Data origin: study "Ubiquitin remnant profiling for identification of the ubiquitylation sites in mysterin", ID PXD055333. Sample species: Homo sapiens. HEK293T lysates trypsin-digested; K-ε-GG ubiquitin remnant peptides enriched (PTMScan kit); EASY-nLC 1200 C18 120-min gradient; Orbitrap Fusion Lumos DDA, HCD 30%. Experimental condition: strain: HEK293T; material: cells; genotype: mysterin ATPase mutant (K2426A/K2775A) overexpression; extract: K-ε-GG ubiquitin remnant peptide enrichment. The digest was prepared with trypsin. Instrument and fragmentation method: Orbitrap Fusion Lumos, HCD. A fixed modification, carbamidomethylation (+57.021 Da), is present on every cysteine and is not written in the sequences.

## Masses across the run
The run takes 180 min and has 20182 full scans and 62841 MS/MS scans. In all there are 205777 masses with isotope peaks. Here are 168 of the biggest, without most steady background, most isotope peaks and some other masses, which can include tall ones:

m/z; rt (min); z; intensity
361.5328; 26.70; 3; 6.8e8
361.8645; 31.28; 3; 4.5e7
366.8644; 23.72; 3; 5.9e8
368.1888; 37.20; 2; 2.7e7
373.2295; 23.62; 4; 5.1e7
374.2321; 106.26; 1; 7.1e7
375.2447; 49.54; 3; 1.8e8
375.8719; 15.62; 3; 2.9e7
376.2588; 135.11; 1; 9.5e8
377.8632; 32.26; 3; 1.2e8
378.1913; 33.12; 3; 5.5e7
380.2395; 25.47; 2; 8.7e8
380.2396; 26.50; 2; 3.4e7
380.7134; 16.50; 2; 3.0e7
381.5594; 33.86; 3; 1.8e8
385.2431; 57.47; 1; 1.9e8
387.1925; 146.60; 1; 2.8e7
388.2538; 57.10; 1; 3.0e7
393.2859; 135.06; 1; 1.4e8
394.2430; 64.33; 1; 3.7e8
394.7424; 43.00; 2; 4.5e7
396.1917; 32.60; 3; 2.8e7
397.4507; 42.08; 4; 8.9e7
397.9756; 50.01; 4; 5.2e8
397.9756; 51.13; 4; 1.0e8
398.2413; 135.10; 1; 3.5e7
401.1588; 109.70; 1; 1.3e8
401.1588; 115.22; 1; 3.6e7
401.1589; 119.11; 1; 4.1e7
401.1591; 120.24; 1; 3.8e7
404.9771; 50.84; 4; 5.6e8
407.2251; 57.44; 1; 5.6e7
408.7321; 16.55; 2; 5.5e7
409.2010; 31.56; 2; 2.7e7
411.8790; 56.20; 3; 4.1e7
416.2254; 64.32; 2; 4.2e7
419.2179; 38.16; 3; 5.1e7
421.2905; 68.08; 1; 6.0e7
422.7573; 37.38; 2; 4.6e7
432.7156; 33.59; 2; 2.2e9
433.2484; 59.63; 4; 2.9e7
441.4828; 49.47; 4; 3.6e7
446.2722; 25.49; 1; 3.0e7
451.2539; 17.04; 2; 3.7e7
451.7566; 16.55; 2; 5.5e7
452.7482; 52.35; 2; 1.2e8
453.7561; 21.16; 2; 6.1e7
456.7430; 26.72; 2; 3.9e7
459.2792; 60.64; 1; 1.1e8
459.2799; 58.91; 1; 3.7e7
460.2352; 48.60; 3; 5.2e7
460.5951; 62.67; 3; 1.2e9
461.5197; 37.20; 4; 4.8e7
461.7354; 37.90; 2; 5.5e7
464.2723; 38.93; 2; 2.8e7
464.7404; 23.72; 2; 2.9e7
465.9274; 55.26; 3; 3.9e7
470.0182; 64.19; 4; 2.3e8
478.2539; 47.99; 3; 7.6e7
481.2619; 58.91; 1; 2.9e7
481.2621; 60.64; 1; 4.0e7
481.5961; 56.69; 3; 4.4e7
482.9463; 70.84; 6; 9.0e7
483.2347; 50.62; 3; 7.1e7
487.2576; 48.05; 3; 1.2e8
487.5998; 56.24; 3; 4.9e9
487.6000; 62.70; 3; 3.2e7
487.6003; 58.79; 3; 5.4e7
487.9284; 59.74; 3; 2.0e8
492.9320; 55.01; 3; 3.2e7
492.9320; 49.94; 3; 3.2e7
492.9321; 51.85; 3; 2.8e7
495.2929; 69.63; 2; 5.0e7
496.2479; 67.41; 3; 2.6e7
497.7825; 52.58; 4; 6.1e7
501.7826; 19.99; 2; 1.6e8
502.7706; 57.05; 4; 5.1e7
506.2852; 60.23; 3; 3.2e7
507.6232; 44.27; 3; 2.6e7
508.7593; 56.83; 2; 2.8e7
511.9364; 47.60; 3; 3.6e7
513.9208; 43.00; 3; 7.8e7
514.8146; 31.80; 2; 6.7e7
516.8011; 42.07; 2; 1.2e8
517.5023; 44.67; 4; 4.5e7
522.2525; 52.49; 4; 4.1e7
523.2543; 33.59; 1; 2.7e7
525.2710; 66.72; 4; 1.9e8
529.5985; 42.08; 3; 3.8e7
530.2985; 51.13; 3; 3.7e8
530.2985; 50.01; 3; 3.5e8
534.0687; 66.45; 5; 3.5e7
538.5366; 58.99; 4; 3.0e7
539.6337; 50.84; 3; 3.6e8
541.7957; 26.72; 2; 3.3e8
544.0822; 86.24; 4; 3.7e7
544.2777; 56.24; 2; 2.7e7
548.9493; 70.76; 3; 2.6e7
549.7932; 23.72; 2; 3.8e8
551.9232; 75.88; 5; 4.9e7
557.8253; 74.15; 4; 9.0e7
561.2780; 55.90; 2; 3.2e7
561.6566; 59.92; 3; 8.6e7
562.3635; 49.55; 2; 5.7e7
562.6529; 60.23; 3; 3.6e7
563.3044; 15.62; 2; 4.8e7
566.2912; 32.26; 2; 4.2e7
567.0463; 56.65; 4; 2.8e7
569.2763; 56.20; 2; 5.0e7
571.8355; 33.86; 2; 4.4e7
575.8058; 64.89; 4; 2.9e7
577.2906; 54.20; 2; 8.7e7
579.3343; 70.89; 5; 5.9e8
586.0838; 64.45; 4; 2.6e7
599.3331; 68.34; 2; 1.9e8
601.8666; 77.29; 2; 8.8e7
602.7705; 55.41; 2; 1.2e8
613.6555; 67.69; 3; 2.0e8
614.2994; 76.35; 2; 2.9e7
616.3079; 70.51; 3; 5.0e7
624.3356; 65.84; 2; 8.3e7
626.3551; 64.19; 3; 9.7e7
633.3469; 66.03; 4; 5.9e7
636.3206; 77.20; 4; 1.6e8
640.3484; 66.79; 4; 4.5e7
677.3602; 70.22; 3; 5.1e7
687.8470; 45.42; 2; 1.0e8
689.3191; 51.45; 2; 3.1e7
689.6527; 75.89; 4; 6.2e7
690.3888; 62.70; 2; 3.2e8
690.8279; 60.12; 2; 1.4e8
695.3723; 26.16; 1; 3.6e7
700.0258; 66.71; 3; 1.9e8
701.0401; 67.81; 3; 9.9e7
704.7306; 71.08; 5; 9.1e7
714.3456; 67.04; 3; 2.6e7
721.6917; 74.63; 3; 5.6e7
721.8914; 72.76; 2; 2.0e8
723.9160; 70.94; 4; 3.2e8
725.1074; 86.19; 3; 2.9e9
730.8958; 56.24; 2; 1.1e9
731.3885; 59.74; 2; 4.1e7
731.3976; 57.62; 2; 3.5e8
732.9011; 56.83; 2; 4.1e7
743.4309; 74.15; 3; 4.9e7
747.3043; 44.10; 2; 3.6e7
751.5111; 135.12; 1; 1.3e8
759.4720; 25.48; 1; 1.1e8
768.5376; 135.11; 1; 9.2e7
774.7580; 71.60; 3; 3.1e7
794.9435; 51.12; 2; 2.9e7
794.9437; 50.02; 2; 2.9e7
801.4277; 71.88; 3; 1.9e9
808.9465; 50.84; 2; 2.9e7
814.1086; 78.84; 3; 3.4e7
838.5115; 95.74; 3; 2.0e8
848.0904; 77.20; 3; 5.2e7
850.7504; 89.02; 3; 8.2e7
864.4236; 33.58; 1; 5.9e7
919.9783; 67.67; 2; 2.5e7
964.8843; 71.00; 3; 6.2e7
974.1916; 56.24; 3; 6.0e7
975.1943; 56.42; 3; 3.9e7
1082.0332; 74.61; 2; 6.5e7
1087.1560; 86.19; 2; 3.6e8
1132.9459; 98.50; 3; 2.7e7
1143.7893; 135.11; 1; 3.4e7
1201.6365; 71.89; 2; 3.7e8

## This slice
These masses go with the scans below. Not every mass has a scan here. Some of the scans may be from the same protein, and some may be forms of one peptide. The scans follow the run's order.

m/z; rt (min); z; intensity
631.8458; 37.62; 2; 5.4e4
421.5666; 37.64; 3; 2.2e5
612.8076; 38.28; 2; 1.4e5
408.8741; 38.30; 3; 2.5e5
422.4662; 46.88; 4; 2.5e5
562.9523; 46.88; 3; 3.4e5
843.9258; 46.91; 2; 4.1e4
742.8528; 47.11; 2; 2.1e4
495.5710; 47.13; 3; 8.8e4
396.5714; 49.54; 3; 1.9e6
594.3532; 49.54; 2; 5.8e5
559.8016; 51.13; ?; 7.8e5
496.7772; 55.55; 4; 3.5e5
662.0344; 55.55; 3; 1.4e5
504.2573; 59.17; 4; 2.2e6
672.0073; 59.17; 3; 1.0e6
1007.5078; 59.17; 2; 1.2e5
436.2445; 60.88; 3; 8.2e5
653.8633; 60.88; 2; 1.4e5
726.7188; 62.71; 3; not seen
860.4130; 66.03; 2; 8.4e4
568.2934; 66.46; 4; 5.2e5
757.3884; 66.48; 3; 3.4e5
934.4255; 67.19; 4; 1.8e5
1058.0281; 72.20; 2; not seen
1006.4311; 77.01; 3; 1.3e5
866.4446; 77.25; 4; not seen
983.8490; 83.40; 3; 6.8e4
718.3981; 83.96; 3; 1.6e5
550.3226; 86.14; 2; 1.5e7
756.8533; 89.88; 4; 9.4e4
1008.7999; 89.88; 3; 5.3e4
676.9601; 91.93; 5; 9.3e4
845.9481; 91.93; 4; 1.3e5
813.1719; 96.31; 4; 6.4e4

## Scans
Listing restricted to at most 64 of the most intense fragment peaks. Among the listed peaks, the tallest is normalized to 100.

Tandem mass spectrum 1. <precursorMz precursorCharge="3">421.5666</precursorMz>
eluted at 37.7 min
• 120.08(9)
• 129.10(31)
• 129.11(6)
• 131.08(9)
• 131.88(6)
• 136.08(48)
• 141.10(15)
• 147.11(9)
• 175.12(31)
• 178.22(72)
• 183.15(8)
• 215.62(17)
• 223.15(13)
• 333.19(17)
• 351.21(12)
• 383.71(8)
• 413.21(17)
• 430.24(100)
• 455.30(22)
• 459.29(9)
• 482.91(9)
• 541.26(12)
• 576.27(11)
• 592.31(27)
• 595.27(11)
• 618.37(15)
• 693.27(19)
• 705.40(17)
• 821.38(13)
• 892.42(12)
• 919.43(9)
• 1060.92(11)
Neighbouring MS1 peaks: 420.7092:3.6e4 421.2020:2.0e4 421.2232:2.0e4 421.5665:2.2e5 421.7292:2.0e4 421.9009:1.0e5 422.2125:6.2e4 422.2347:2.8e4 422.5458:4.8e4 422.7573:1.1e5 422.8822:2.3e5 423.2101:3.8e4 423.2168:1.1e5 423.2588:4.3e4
Interpreted peaks: 136.08 [Imm-Y] | 175.12 [y1+] | 215.62 [y4++] | 333.19 [y3+] | 413.21 [y4-NH3+] | 430.24 [y4+] | 455.30 [b3+] | 618.37 [b4+] | 705.40 [b5+]
Candidate peptides:
1) K(+114.04)VIYSQPSAR (confidence 0.99)
Source protein: Junctional adhesion molecule A (F11R, Q9Y624)

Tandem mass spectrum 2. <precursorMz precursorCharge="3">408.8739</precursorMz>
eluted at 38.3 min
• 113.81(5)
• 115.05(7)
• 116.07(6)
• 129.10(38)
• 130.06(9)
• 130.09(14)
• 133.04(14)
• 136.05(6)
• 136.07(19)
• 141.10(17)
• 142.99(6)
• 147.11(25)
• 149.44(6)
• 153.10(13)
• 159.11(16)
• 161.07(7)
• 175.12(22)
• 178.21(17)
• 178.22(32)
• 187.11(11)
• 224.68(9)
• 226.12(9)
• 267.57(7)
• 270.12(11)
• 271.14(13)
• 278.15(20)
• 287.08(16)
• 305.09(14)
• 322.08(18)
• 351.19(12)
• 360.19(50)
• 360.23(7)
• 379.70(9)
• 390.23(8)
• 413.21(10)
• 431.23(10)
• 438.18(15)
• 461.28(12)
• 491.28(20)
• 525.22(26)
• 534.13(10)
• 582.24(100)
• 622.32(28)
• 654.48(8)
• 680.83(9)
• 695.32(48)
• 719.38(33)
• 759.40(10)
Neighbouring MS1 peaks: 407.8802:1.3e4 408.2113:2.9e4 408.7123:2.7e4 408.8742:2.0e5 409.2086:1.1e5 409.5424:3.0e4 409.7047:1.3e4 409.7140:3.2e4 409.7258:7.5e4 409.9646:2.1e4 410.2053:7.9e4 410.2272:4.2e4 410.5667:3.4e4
Interpreted peaks: 129.10 [y1-H2O+] | 130.09 [y1-NH3+] | 133.04 [Imm-C(cam)] | 147.11 [y1+] | 159.11 [a2+] | 187.11 [b2+] | 278.15 [y2+] | 287.08 [internal GSC-H2O] | 305.09 [internal GSC] | 413.21 [internal STK(+114.04)-H2O] | 431.23 [internal STK(+114.04)] | 438.18 [y3+] | 525.22 [y4+] | 582.24 [y5+] | 695.32 [y6+]
Candidate peptides:
1) VSTK(+114.04)IGSCMK (confidence 0.99)
Source protein: Multifunctional protein CAD (CAD, P27708)

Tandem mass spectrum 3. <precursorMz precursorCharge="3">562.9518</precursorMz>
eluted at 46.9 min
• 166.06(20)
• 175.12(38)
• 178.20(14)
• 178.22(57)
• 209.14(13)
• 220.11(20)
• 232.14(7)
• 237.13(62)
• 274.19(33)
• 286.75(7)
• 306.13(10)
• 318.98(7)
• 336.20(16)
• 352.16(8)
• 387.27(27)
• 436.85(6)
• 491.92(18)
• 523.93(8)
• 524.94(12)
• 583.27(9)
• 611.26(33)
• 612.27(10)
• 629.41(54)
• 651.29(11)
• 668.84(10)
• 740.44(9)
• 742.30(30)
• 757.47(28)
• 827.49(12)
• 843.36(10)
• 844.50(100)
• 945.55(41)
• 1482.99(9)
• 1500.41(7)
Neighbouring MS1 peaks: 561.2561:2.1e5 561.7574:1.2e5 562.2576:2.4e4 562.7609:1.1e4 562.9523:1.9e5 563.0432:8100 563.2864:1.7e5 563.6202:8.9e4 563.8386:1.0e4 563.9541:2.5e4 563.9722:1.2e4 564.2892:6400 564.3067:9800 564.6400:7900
Interpreted peaks: 175.12 [y1+] | 209.14 [a2+] | 237.13 [b2+] | 274.19 [y2+] | 306.13 [b5++] | 336.20 [b3+] | 352.16 [internal HVD] | 387.27 [y3+] | 611.26 [b5+] | 629.41 [y4+] | 740.44 [y5-NH3+] | 742.30 [b6+] | 757.47 [y5+] | 843.36 [b7+] | 844.50 [y6+] | 945.55 [y7+]
Candidate peptides:
1) VHVDCMTSQK(+114.04)LVR (confidence 0.99)
Source protein: Multifunctional protein CAD (CAD, P27708)

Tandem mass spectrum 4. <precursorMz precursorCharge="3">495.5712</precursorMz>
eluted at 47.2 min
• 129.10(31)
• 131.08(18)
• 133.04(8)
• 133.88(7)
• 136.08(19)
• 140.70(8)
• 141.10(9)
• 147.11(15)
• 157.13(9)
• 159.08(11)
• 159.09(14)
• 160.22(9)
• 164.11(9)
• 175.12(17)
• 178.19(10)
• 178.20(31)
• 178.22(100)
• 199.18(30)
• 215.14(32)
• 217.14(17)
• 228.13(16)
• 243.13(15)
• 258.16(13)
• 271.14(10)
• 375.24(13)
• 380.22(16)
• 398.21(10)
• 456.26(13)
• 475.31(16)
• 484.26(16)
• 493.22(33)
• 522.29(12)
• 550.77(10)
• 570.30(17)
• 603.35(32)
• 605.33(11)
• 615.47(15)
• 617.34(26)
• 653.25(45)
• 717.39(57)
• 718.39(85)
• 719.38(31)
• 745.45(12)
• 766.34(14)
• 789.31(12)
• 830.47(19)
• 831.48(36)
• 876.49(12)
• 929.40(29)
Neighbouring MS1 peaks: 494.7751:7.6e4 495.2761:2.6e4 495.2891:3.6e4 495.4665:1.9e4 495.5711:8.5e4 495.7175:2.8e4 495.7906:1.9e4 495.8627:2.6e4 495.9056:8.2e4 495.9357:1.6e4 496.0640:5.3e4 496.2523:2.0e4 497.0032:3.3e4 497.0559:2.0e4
Interpreted peaks: 133.04 [Imm-C(cam)] | 136.08 [Imm-Y] | 175.12 [y1+] | 215.14 [a2+] | 243.13 [b2+] | 493.22 [y4+] | 653.25 [y5+] | 719.38 [b5+] | 766.34 [y6+] | 929.40 [y7+]
Candidate peptides:
1) LEAK(+114.04)YLCSACR (confidence 0.99)
Source protein: TNF receptor-associated factor 2 (TRAF2, Q12933)
Probably co-isolated: SAINEVVTR (2+), giving 159.08 [b2+] | 375.24 [y3+] | 603.35 [y5+] | 717.39 [y6+] | 830.47 [y7+]

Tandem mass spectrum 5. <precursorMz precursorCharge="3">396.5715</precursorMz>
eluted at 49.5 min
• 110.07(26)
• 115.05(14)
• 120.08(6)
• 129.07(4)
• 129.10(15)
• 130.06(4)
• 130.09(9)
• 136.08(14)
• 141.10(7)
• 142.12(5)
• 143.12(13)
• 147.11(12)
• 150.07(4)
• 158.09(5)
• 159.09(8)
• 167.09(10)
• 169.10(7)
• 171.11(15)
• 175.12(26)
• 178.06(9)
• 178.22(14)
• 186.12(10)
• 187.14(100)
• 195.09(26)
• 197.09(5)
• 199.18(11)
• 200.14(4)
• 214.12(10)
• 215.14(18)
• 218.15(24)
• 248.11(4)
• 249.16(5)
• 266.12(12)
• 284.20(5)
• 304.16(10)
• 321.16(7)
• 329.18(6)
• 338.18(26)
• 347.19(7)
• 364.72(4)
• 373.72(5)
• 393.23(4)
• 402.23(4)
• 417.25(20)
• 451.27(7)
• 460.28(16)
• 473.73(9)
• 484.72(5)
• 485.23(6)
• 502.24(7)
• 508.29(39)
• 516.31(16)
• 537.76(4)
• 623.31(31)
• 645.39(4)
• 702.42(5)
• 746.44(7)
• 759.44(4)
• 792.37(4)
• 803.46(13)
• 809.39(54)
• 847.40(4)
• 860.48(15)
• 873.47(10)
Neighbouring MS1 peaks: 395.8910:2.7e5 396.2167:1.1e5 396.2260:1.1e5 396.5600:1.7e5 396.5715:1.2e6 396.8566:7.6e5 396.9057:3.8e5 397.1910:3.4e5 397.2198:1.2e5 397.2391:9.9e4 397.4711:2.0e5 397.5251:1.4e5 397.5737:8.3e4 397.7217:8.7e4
Interpreted peaks: 129.10 [y1-H2O+] | 130.09 [y1-NH3+] | 147.11 [y1+] | 187.14 [a2+] | 200.14 [y2-H2O+] | 215.14 [b2+] | 218.15 [y2+] | 284.20 [internal LLG] | 329.18 [y3-H2O+] | 347.19 [y3+] | 364.72 [b6++] | 393.23 [y6-H2O++] | 402.23 [y6++] | 460.28 [y4+] | 702.42 [y5+] | 803.46 [y6+] | 860.48 [y7+]
Candidate peptides:
1) TLLGTK(+114.04)LEAK (confidence 0.99)
Source protein: TNF receptor-associated factor 2 (TRAF2, Q12933)

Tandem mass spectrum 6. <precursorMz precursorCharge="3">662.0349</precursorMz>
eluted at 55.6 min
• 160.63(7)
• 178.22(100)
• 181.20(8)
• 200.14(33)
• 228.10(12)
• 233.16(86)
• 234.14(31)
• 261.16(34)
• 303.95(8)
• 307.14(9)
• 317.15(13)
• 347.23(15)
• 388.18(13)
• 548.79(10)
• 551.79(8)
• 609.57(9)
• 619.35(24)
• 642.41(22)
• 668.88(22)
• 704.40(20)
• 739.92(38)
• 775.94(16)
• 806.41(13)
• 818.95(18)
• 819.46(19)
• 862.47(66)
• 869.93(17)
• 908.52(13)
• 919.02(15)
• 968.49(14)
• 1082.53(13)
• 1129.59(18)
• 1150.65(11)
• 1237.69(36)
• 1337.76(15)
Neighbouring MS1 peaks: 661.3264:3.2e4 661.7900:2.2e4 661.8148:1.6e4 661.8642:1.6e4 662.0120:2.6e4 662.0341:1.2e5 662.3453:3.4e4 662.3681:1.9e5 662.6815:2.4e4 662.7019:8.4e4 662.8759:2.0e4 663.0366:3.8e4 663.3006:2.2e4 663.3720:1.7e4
Interpreted peaks: 233.16 [a2+] | 234.14 [y2+] | 261.16 [b2+] | 317.15 [internal SSAA] | 347.23 [y3+] | 619.35 [y10++] | 642.41 [y6+] | 668.88 [y11++] | 704.40 [y12++] | 739.92 [y13++] | 818.95 [y15++] | 819.46 [y15++ isotope] | 862.47 [y16++] | 908.52 [y8+] | 919.02 [y17++] | 1150.65 [y9+] | 1237.69 [y10+]
Candidate peptides:
1) FLSSAAAVSK(+114.04)EHPVVISK (confidence 0.99)
Source protein: Multifunctional protein CAD (CAD, P27708)

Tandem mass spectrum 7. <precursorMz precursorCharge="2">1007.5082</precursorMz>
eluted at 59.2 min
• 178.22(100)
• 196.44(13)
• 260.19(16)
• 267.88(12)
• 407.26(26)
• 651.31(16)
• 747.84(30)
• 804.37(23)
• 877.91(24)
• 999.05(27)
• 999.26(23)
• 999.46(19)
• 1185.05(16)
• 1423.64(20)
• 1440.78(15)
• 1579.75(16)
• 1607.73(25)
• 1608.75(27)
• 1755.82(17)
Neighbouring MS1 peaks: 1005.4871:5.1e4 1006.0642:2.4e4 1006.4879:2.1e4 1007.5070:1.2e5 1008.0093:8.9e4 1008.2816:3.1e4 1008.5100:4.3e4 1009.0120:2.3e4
Interpreted peaks: 260.19 [y2+] | 407.26 [y3+] | 747.84 [b12++] | 804.37 [b13++] | 877.91 [b14++] | 1423.64 [b11+] | 1579.75 [a13+] | 1607.73 [b13+]
Candidate peptides:
1) MEAK(+114.04)NSYVRDDAIFIK (confidence 0.90)
Source protein: TNF receptor-associated factor 2 (TRAF2, Q12933)

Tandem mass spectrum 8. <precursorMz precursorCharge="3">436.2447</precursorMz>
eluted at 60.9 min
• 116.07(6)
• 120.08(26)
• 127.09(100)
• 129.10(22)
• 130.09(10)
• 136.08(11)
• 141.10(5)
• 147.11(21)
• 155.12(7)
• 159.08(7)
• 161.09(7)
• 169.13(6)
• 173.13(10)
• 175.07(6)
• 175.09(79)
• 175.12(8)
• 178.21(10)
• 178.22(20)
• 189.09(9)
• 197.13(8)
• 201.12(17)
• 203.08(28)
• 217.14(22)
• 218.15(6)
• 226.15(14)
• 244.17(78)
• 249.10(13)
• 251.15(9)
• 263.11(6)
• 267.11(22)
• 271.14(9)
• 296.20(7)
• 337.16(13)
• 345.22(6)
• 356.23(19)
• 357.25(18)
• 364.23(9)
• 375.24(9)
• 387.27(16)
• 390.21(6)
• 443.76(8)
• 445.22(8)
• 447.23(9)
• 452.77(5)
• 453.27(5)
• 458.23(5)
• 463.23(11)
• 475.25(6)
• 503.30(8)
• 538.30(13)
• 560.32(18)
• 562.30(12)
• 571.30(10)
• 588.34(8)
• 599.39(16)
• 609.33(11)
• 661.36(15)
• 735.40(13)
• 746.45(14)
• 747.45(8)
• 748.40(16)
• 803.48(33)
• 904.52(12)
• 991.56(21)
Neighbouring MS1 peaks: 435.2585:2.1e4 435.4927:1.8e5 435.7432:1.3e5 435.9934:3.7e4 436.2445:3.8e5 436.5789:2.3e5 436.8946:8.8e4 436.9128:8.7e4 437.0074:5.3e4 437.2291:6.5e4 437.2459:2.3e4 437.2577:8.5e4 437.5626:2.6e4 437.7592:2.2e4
Interpreted peaks: 120.08 [Imm-F] | 129.10 [y1-H2O+] | 130.09 [y1-NH3+] | 147.11 [y1+] | 175.09 [a2+] | 203.08 [b2+] | 226.15 [y2-H2O+] | 244.17 [y2+] | 357.25 [y3+] | 443.76 [y7-H2O++] | 447.23 [internal GFK(+114.04)] | 452.77 [y7++] | 453.27 [y7++ isotope] | 503.30 [internal FK(+114.04)I] | 560.32 [internal GFK(+114.04)I] | 599.39 [y4+] | 609.33 [y10-H2O++] | 746.45 [y5+] | 803.48 [y6+] | 904.52 [y7+] | 991.56 [y8+]
Candidate peptides:
1) AMLSTGFK(+114.04)IPK (confidence 0.99)
Source protein: Multifunctional protein CAD (CAD, P27708)

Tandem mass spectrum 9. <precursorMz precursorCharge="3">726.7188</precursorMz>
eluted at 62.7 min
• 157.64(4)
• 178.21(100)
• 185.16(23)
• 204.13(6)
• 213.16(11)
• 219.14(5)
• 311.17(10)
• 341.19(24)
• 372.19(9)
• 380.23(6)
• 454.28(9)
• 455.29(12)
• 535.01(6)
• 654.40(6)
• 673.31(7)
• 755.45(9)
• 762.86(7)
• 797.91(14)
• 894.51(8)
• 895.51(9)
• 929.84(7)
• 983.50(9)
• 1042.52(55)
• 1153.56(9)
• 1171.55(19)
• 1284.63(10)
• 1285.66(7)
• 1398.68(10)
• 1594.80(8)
Interpreted peaks: 185.16 [a2+] | 204.13 [y2+] | 213.16 [b2+] | 311.17 [internal PVN] | 341.19 [y3+] | 372.19 [internal K(+114.04)E] | 454.28 [y4+] | 455.29 [b3+] | 654.40 [y6+] | 755.45 [y7+] | 797.91 [y15++] | 894.51 [b7+] | 895.51 [b7+ isotope] | 983.50 [y17++] | 1042.52 [y10+] | 1153.56 [y11-H2O+] | 1171.55 [y11+] | 1284.63 [y12+] | 1398.68 [y13+] | 1594.80 [y15+]
Candidate peptides:
1) VLK(+114.04)EPVNLEGDDTSLIHGK (confidence 0.99)
Source protein: Sodium-dependent neutral amino acid transporter B(0)AT2 (SLC6A15, Q9H2J7)

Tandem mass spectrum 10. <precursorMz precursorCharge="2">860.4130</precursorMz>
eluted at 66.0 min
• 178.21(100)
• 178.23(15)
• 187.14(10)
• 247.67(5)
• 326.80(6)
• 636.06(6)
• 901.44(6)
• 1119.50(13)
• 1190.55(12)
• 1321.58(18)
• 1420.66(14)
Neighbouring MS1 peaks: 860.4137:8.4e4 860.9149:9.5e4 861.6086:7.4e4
Interpreted peaks: 901.44 [y7+] | 1190.55 [y10+] | 1420.66 [y12+]
Candidate peptides:
1) GK(+114.04)VMASMFYEVSTR (confidence 0.90)
Source protein: Multifunctional protein CAD (CAD, P27708)

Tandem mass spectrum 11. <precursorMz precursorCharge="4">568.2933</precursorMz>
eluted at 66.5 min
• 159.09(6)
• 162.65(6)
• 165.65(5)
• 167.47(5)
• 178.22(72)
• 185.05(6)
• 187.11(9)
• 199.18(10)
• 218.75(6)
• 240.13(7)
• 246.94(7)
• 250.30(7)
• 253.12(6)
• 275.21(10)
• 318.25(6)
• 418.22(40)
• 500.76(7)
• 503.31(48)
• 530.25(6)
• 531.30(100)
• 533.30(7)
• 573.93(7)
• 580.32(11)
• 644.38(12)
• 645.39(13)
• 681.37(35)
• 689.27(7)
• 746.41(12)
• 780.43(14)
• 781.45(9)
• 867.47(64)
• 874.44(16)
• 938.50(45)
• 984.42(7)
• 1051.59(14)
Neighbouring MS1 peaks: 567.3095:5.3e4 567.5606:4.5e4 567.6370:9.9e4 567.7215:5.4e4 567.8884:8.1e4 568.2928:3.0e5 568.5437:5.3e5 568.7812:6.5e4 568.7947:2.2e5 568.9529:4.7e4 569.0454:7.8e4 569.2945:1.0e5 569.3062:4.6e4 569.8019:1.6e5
Interpreted peaks: 187.11 [internal SV] | 418.22 [b3+] | 503.31 [a4+] | 531.30 [b4+] | 580.32 [y3+] | 644.38 [b5+] | 681.37 [y4+] | 780.43 [y5+] | 867.47 [y6+] | 874.44 [b7+] | 938.50 [y7+] | 1051.59 [y8+]
Candidate peptides:
1) RFNLIDDSSGNLASVTYK(+114.04)R (confidence 0.99)
Source protein: Sodium-dependent neutral amino acid transporter B(0)AT2 (SLC6A15, Q9H2J7)

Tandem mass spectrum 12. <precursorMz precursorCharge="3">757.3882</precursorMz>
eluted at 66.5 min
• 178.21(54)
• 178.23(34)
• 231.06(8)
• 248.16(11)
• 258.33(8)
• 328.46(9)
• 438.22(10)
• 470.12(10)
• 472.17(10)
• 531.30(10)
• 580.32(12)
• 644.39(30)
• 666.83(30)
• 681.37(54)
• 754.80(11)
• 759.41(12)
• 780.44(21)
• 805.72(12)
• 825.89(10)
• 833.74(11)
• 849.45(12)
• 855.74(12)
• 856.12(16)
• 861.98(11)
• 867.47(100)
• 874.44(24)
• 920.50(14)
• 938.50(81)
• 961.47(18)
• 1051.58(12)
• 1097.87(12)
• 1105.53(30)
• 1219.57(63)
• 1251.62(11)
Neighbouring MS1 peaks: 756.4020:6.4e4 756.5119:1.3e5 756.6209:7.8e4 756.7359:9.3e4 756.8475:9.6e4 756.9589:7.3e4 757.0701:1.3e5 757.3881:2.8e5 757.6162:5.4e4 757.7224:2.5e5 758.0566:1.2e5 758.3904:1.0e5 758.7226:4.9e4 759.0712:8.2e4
The same neutral mass as scan 11, at another charge and at about the same time. Shared peaks include that scan's b5+, b7+, y3+, y4+, y5+, y6+, y7+ and y8+.
Interpreted peaks: 231.06 [internal DD] | 531.30 [b4+] | 580.32 [y3+] | 644.39 [b5+] | 666.83 [b12++] | 681.37 [y4+] | 759.41 [b6+] | 780.44 [y5+] | 849.45 [y6-H2O+] | 867.47 [y6+] | 874.44 [b7+] | 920.50 [y7-H2O+] | 938.50 [y7+] | 961.47 [b8+] | 1051.58 [y8+] | 1105.53 [b10+] | 1219.57 [b11+]
Candidate peptides:
1) RFNLIDDSSGNLASVTYK(+114.04)R (confidence 0.99)
Source protein: Sodium-dependent neutral amino acid transporter B(0)AT2 (SLC6A15, Q9H2J7)

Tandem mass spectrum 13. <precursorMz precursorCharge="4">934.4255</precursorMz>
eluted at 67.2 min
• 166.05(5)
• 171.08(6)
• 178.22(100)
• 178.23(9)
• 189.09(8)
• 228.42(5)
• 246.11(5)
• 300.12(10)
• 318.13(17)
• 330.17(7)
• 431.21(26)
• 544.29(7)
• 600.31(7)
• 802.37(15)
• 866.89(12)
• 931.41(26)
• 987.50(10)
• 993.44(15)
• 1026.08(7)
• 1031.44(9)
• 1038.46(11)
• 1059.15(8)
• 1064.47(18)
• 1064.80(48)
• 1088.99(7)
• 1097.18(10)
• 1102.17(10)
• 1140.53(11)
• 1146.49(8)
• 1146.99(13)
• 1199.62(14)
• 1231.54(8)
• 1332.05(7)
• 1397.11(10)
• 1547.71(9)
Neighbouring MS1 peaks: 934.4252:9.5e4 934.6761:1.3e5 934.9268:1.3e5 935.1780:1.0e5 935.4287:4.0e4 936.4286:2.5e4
Interpreted peaks: 171.08 [b2-H2O+] | 189.09 [b2+] | 300.12 [b3-H2O+] | 318.13 [b3+] | 330.17 [internal SEL] | 431.21 [b4+] | 544.29 [b5+] | 802.37 [y14++] | 866.89 [y15++] | 931.41 [y16++] | 987.50 [y8+] | 993.44 [b17-NH3++] | 1031.44 [y26+++] | 1038.46 [y18++] | 1064.47 [y27+++] | 1064.80 [y27+++ isotope] | 1088.99 [y19++] | 1102.17 [y28+++] | 1146.49 [y20++] | 1146.99 [y20++ isotope]
Candidate peptides:
1) TSELIVDGQEEK(+114.04)DTDVEEGSEVEDERPAWNSK (confidence 0.90)
Source protein: Sodium-dependent neutral amino acid transporter B(0)AT2 (SLC6A15, Q9H2J7)

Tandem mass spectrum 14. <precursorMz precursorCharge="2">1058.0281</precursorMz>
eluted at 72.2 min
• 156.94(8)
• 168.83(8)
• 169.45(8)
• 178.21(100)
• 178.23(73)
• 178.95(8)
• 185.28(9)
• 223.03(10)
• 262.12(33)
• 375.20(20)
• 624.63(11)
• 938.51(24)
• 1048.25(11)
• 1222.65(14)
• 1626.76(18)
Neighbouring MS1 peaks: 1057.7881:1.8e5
Interpreted peaks: 262.12 [b2+] | 375.20 [b3+] | 938.51 [y7+] | 1222.65 [y10+] | 1626.76 [y14+]
Candidate peptides:
1) FNLIDDSSGNLASVTYK(+114.04)R at M+1 (confidence 0.90)
Source protein: Sodium-dependent neutral amino acid transporter B(0)AT2 (SLC6A15, Q9H2J7)

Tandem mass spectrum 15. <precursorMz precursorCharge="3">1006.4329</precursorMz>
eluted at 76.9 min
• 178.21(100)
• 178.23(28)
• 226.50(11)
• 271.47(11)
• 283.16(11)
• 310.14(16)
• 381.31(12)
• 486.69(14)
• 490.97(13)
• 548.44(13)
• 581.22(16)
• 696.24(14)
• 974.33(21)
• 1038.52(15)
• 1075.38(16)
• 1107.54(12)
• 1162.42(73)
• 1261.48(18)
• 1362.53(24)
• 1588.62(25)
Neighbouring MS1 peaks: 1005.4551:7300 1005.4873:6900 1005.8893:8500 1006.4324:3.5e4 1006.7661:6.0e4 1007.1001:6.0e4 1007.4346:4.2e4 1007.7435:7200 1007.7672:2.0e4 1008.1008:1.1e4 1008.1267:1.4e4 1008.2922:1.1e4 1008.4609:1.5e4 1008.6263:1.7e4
Interpreted peaks: 581.22 [y4+] | 696.24 [y5+] | 974.33 [y7+] | 1038.52 [b8+] | 1075.38 [y8+] | 1162.42 [y9+] | 1261.48 [y10+] | 1362.53 [y11+] | 1588.62 [y13+]
Candidate peptides:
1) MGYK(+114.04)TIMVNYNPETVSTDYDMCDR (confidence 0.90)
Source protein: Multifunctional protein CAD (CAD, P27708)

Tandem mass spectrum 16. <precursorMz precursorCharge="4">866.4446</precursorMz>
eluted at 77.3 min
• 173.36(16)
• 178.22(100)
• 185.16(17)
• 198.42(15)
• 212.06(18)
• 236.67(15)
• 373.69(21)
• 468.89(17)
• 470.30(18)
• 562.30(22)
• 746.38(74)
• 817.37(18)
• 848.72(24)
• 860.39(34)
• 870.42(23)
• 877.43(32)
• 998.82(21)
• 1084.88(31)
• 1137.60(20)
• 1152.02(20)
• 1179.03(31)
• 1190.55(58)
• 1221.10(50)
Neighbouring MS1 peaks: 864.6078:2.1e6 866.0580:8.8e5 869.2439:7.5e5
Interpreted peaks: 185.16 [a2+] | 373.69 [y7++] | 470.30 [b4+] | 562.30 [y5+] | 746.38 [y7+] | 860.39 [y8-NH3+] | 870.42 [y15++] | 877.43 [y8+] | 1190.55 [y11+] | 1221.10 [y22++]
Candidate peptides:
1) VLKEPVNLEGDDTSLIHGK(+114.04)IPSEMPSPNFGK (confidence 0.55)
Source protein: Sodium-dependent neutral amino acid transporter B(0)AT2 (SLC6A15, Q9H2J7), if the peptide is right

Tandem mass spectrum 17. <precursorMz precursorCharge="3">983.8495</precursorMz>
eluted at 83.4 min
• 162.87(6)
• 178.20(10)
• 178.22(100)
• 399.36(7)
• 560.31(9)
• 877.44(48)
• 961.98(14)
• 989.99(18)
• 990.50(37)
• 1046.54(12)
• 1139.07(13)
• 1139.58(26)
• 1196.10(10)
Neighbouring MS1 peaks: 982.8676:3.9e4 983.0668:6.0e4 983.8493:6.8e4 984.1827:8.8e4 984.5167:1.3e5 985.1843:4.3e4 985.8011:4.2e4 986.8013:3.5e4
Interpreted peaks: 560.31 [b5+] | 877.44 [y14++] | 989.99 [y17++] | 990.50 [y17++ isotope] | 1046.54 [y18++] | 1139.07 [y20++] | 1139.58 [y20++ isotope]
Candidate peptides:
1) LFVEALGQIGPAPPLK(+114.04)VHVDCMTSQK (confidence 0.50)
2) LFVEALGQIGPAPPLKVHVDCMTSQK(+114.04) (confidence 0.10)
Same sequence; the site is what is uncertain.
Source protein: Multifunctional protein CAD (CAD, P27708), if the peptide is right

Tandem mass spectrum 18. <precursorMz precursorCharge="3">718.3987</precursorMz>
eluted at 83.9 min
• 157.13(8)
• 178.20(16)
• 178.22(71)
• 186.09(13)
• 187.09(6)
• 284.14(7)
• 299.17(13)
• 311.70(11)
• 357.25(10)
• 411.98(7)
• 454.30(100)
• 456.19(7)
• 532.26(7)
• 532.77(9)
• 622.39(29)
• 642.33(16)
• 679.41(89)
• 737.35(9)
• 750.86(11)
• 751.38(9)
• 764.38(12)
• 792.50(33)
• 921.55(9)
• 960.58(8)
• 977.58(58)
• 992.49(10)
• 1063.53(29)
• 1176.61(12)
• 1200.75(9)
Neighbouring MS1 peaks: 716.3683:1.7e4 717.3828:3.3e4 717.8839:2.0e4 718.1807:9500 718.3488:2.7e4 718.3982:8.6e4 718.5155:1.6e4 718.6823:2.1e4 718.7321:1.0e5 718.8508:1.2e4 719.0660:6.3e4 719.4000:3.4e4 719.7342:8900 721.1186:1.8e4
Interpreted peaks: 186.09 [internal GQ] | 299.17 [internal LGQ] | 311.70 [y6++] | 357.25 [y3+] | 454.30 [y4+] | 532.26 [b8++] | 622.39 [y6+] | 679.41 [y7+] | 764.38 [b5+] | 792.50 [y8+] | 977.58 [y10+] | 992.49 [b7+] | 1063.53 [b8+] | 1176.61 [b9+]
Candidate peptides:
1) CTK(+114.04)LFVEALGQIGPAPPLK (confidence 0.99)
Source protein: Multifunctional protein CAD (CAD, P27708)

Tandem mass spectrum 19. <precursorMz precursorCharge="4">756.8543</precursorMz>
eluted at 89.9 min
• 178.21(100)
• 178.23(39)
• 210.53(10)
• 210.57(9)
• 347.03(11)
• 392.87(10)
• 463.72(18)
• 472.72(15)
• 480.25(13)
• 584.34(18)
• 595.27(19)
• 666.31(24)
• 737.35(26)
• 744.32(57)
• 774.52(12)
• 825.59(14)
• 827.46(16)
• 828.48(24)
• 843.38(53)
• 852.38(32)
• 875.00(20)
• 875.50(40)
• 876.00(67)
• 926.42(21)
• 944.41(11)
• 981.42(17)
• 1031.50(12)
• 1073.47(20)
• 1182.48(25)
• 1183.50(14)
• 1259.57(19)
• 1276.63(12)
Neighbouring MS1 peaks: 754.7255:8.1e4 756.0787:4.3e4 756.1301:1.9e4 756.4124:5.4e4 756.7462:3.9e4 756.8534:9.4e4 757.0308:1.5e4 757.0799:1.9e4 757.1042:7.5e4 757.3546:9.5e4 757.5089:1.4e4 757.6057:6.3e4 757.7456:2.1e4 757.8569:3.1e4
Interpreted peaks: 463.72 [b8-H2O++] | 472.72 [b8++] | 480.25 [y4+] | 584.34 [internal K(+114.04)DLL] | 595.27 [y5+] | 666.31 [y6+] | 737.35 [y7+] | 744.32 [b6+] | 843.38 [b7+] | 852.38 [y8+] | 926.42 [b8-H2O+] | 944.41 [b8+] | 981.42 [y9+] | 1073.47 [b9+] | 1182.48 [y11+] | 1259.57 [b11+]
Candidate peptides:
1) RELDDDVTESVK(+114.04)DLLSNEDAADDAFK (confidence 0.90)
Source protein: Sodium-dependent neutral amino acid transporter B(0)AT2 (SLC6A15, Q9H2J7)

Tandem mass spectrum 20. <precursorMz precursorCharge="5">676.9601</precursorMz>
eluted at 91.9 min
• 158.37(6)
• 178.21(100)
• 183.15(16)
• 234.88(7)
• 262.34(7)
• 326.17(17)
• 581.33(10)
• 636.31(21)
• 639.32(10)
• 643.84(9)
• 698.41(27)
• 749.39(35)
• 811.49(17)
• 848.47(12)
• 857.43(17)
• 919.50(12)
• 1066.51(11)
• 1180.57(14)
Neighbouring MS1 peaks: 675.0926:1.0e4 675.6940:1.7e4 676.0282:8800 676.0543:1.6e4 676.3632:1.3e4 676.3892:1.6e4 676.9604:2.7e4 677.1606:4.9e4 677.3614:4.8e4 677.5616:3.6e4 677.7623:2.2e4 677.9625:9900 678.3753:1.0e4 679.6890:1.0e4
Interpreted peaks: 326.17 [internal PLD] | 636.31 [y5+] | 639.32 [y17+++] | 698.41 [b6+] | 749.39 [y6+] | 811.49 [b7+] | 848.47 [y7+] | 857.43 [y23+++] | 919.50 [y8+] | 1066.51 [y19++] | 1180.57 [y21++]
Candidate peptides:
1) EKDILVLPLDLTDTGSHEAATK(+114.04)AVLQEFGR (confidence 0.90)
Source protein: Dehydrogenase/reductase SDR family member 7 (DHRS7, Q9Y394)

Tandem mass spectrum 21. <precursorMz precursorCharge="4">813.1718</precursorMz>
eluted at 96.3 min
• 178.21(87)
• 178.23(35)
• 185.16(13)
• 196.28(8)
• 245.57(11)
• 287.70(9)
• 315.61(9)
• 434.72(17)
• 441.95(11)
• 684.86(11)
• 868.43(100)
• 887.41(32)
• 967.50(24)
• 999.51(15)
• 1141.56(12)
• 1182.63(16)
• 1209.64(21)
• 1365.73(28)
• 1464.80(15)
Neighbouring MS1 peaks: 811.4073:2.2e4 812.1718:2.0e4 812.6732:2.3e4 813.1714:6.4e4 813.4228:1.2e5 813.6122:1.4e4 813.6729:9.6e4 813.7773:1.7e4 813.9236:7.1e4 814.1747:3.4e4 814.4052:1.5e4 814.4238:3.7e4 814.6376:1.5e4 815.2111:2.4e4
Interpreted peaks: 185.16 [a2+] | 434.72 [y7++] | 868.43 [y7+] | 887.41 [b8+] | 967.50 [y8+] | 1182.63 [b23-H2O++] | 1209.64 [y9+] | 1365.73 [y11+] | 1464.80 [y12+]
Candidate peptides:
1) VIMGEEVEPVGLMTGSGVVGVK(+114.04)VPQFSFSR (confidence 0.60)
Source protein: Multifunctional protein CAD (CAD, P27708), if the peptide is right

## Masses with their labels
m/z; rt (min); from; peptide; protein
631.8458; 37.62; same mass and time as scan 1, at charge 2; K(+114.04)VIYSQPSAR; F11R
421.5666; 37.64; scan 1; K(+114.04)VIYSQPSAR; F11R
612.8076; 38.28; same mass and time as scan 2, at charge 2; VSTK(+114.04)IGSCMK; CAD
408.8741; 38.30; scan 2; VSTK(+114.04)IGSCMK; CAD
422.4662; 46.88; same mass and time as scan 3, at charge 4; VHVDCMTSQK(+114.04)LVR; CAD
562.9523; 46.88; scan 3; VHVDCMTSQK(+114.04)LVR; CAD
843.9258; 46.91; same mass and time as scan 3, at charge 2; VHVDCMTSQK(+114.04)LVR; CAD
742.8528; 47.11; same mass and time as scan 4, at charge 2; LEAK(+114.04)YLCSACR; TRAF2
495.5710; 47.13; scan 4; LEAK(+114.04)YLCSACR; TRAF2
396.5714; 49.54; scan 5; TLLGTK(+114.04)LEAK; TRAF2
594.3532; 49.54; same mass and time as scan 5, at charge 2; TLLGTK(+114.04)LEAK; TRAF2
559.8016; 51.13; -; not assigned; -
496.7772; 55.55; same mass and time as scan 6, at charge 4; FLSSAAAVSK(+114.04)EHPVVISK; CAD
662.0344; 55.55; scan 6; FLSSAAAVSK(+114.04)EHPVVISK; CAD
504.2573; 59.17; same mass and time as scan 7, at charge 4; MEAK(+114.04)NSYVRDDAIFIK; TRAF2
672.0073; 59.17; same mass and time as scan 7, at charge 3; MEAK(+114.04)NSYVRDDAIFIK; TRAF2
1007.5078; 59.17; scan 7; MEAK(+114.04)NSYVRDDAIFIK; TRAF2
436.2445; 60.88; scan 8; AMLSTGFK(+114.04)IPK; CAD
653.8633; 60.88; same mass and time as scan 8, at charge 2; AMLSTGFK(+114.04)IPK; CAD
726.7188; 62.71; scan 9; VLK(+114.04)EPVNLEGDDTSLIHGK; SLC6A15
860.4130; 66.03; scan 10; GK(+114.04)VMASMFYEVSTR; CAD
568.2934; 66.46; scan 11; RFNLIDDSSGNLASVTYK(+114.04)R; SLC6A15
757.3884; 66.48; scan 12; RFNLIDDSSGNLASVTYK(+114.04)R; SLC6A15
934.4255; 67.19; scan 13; TSELIVDGQEEK(+114.04)DTDVEEGSEVEDERPAWNSK; SLC6A15
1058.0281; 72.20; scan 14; FNLIDDSSGNLASVTYK(+114.04)R at M+1; SLC6A15
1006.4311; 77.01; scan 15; MGYK(+114.04)TIMVNYNPETVSTDYDMCDR; CAD
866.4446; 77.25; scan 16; VLKEPVNLEGDDTSLIHGK(+114.04)IPSEMPSPNFGK (uncertain); SLC6A15, if the peptide is right
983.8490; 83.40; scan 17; LFVEALGQIGPAPPLK(+114.04)VHVDCMTSQK (only a guess); CAD, if the peptide is right
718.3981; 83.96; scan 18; CTK(+114.04)LFVEALGQIGPAPPLK; CAD
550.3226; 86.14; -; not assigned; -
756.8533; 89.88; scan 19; RELDDDVTESVK(+114.04)DLLSNEDAADDAFK; SLC6A15
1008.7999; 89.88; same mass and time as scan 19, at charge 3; RELDDDVTESVK(+114.04)DLLSNEDAADDAFK; SLC6A15
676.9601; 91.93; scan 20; EKDILVLPLDLTDTGSHEAATK(+114.04)AVLQEFGR; DHRS7
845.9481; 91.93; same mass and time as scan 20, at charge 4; EKDILVLPLDLTDTGSHEAATK(+114.04)AVLQEFGR; DHRS7
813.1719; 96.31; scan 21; VIMGEEVEPVGLMTGSGVVGVK(+114.04)VPQFSFSR (uncertain); CAD, if the peptide is right

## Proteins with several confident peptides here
- Scans 2, 3, 6, 8, 10, 15 and 18: 7 peptides of Multifunctional protein CAD (CAD, P27708). These scans cover residues 751-760, 965-988, 1110-1127, 1302-1312, 1432-1463 and 1962-1975 of its 2225 residues. Scans 17 and 21 may belong here too.
- Scans 4, 5 and 7: 3 peptides of TNF receptor-associated factor 2 (TRAF2, Q12933). These scans cover residues 22-38 and 478-493 of its 501 residues.
- Scans 9, 11, 12, 13, 14 and 19: 5 peptides of Sodium-dependent neutral amino acid transporter B(0)AT2 (SLC6A15, Q9H2J7). These scans cover residues 10-67, 641-659 and 662-680 of its 730 residues. Scan 16 may belong here too.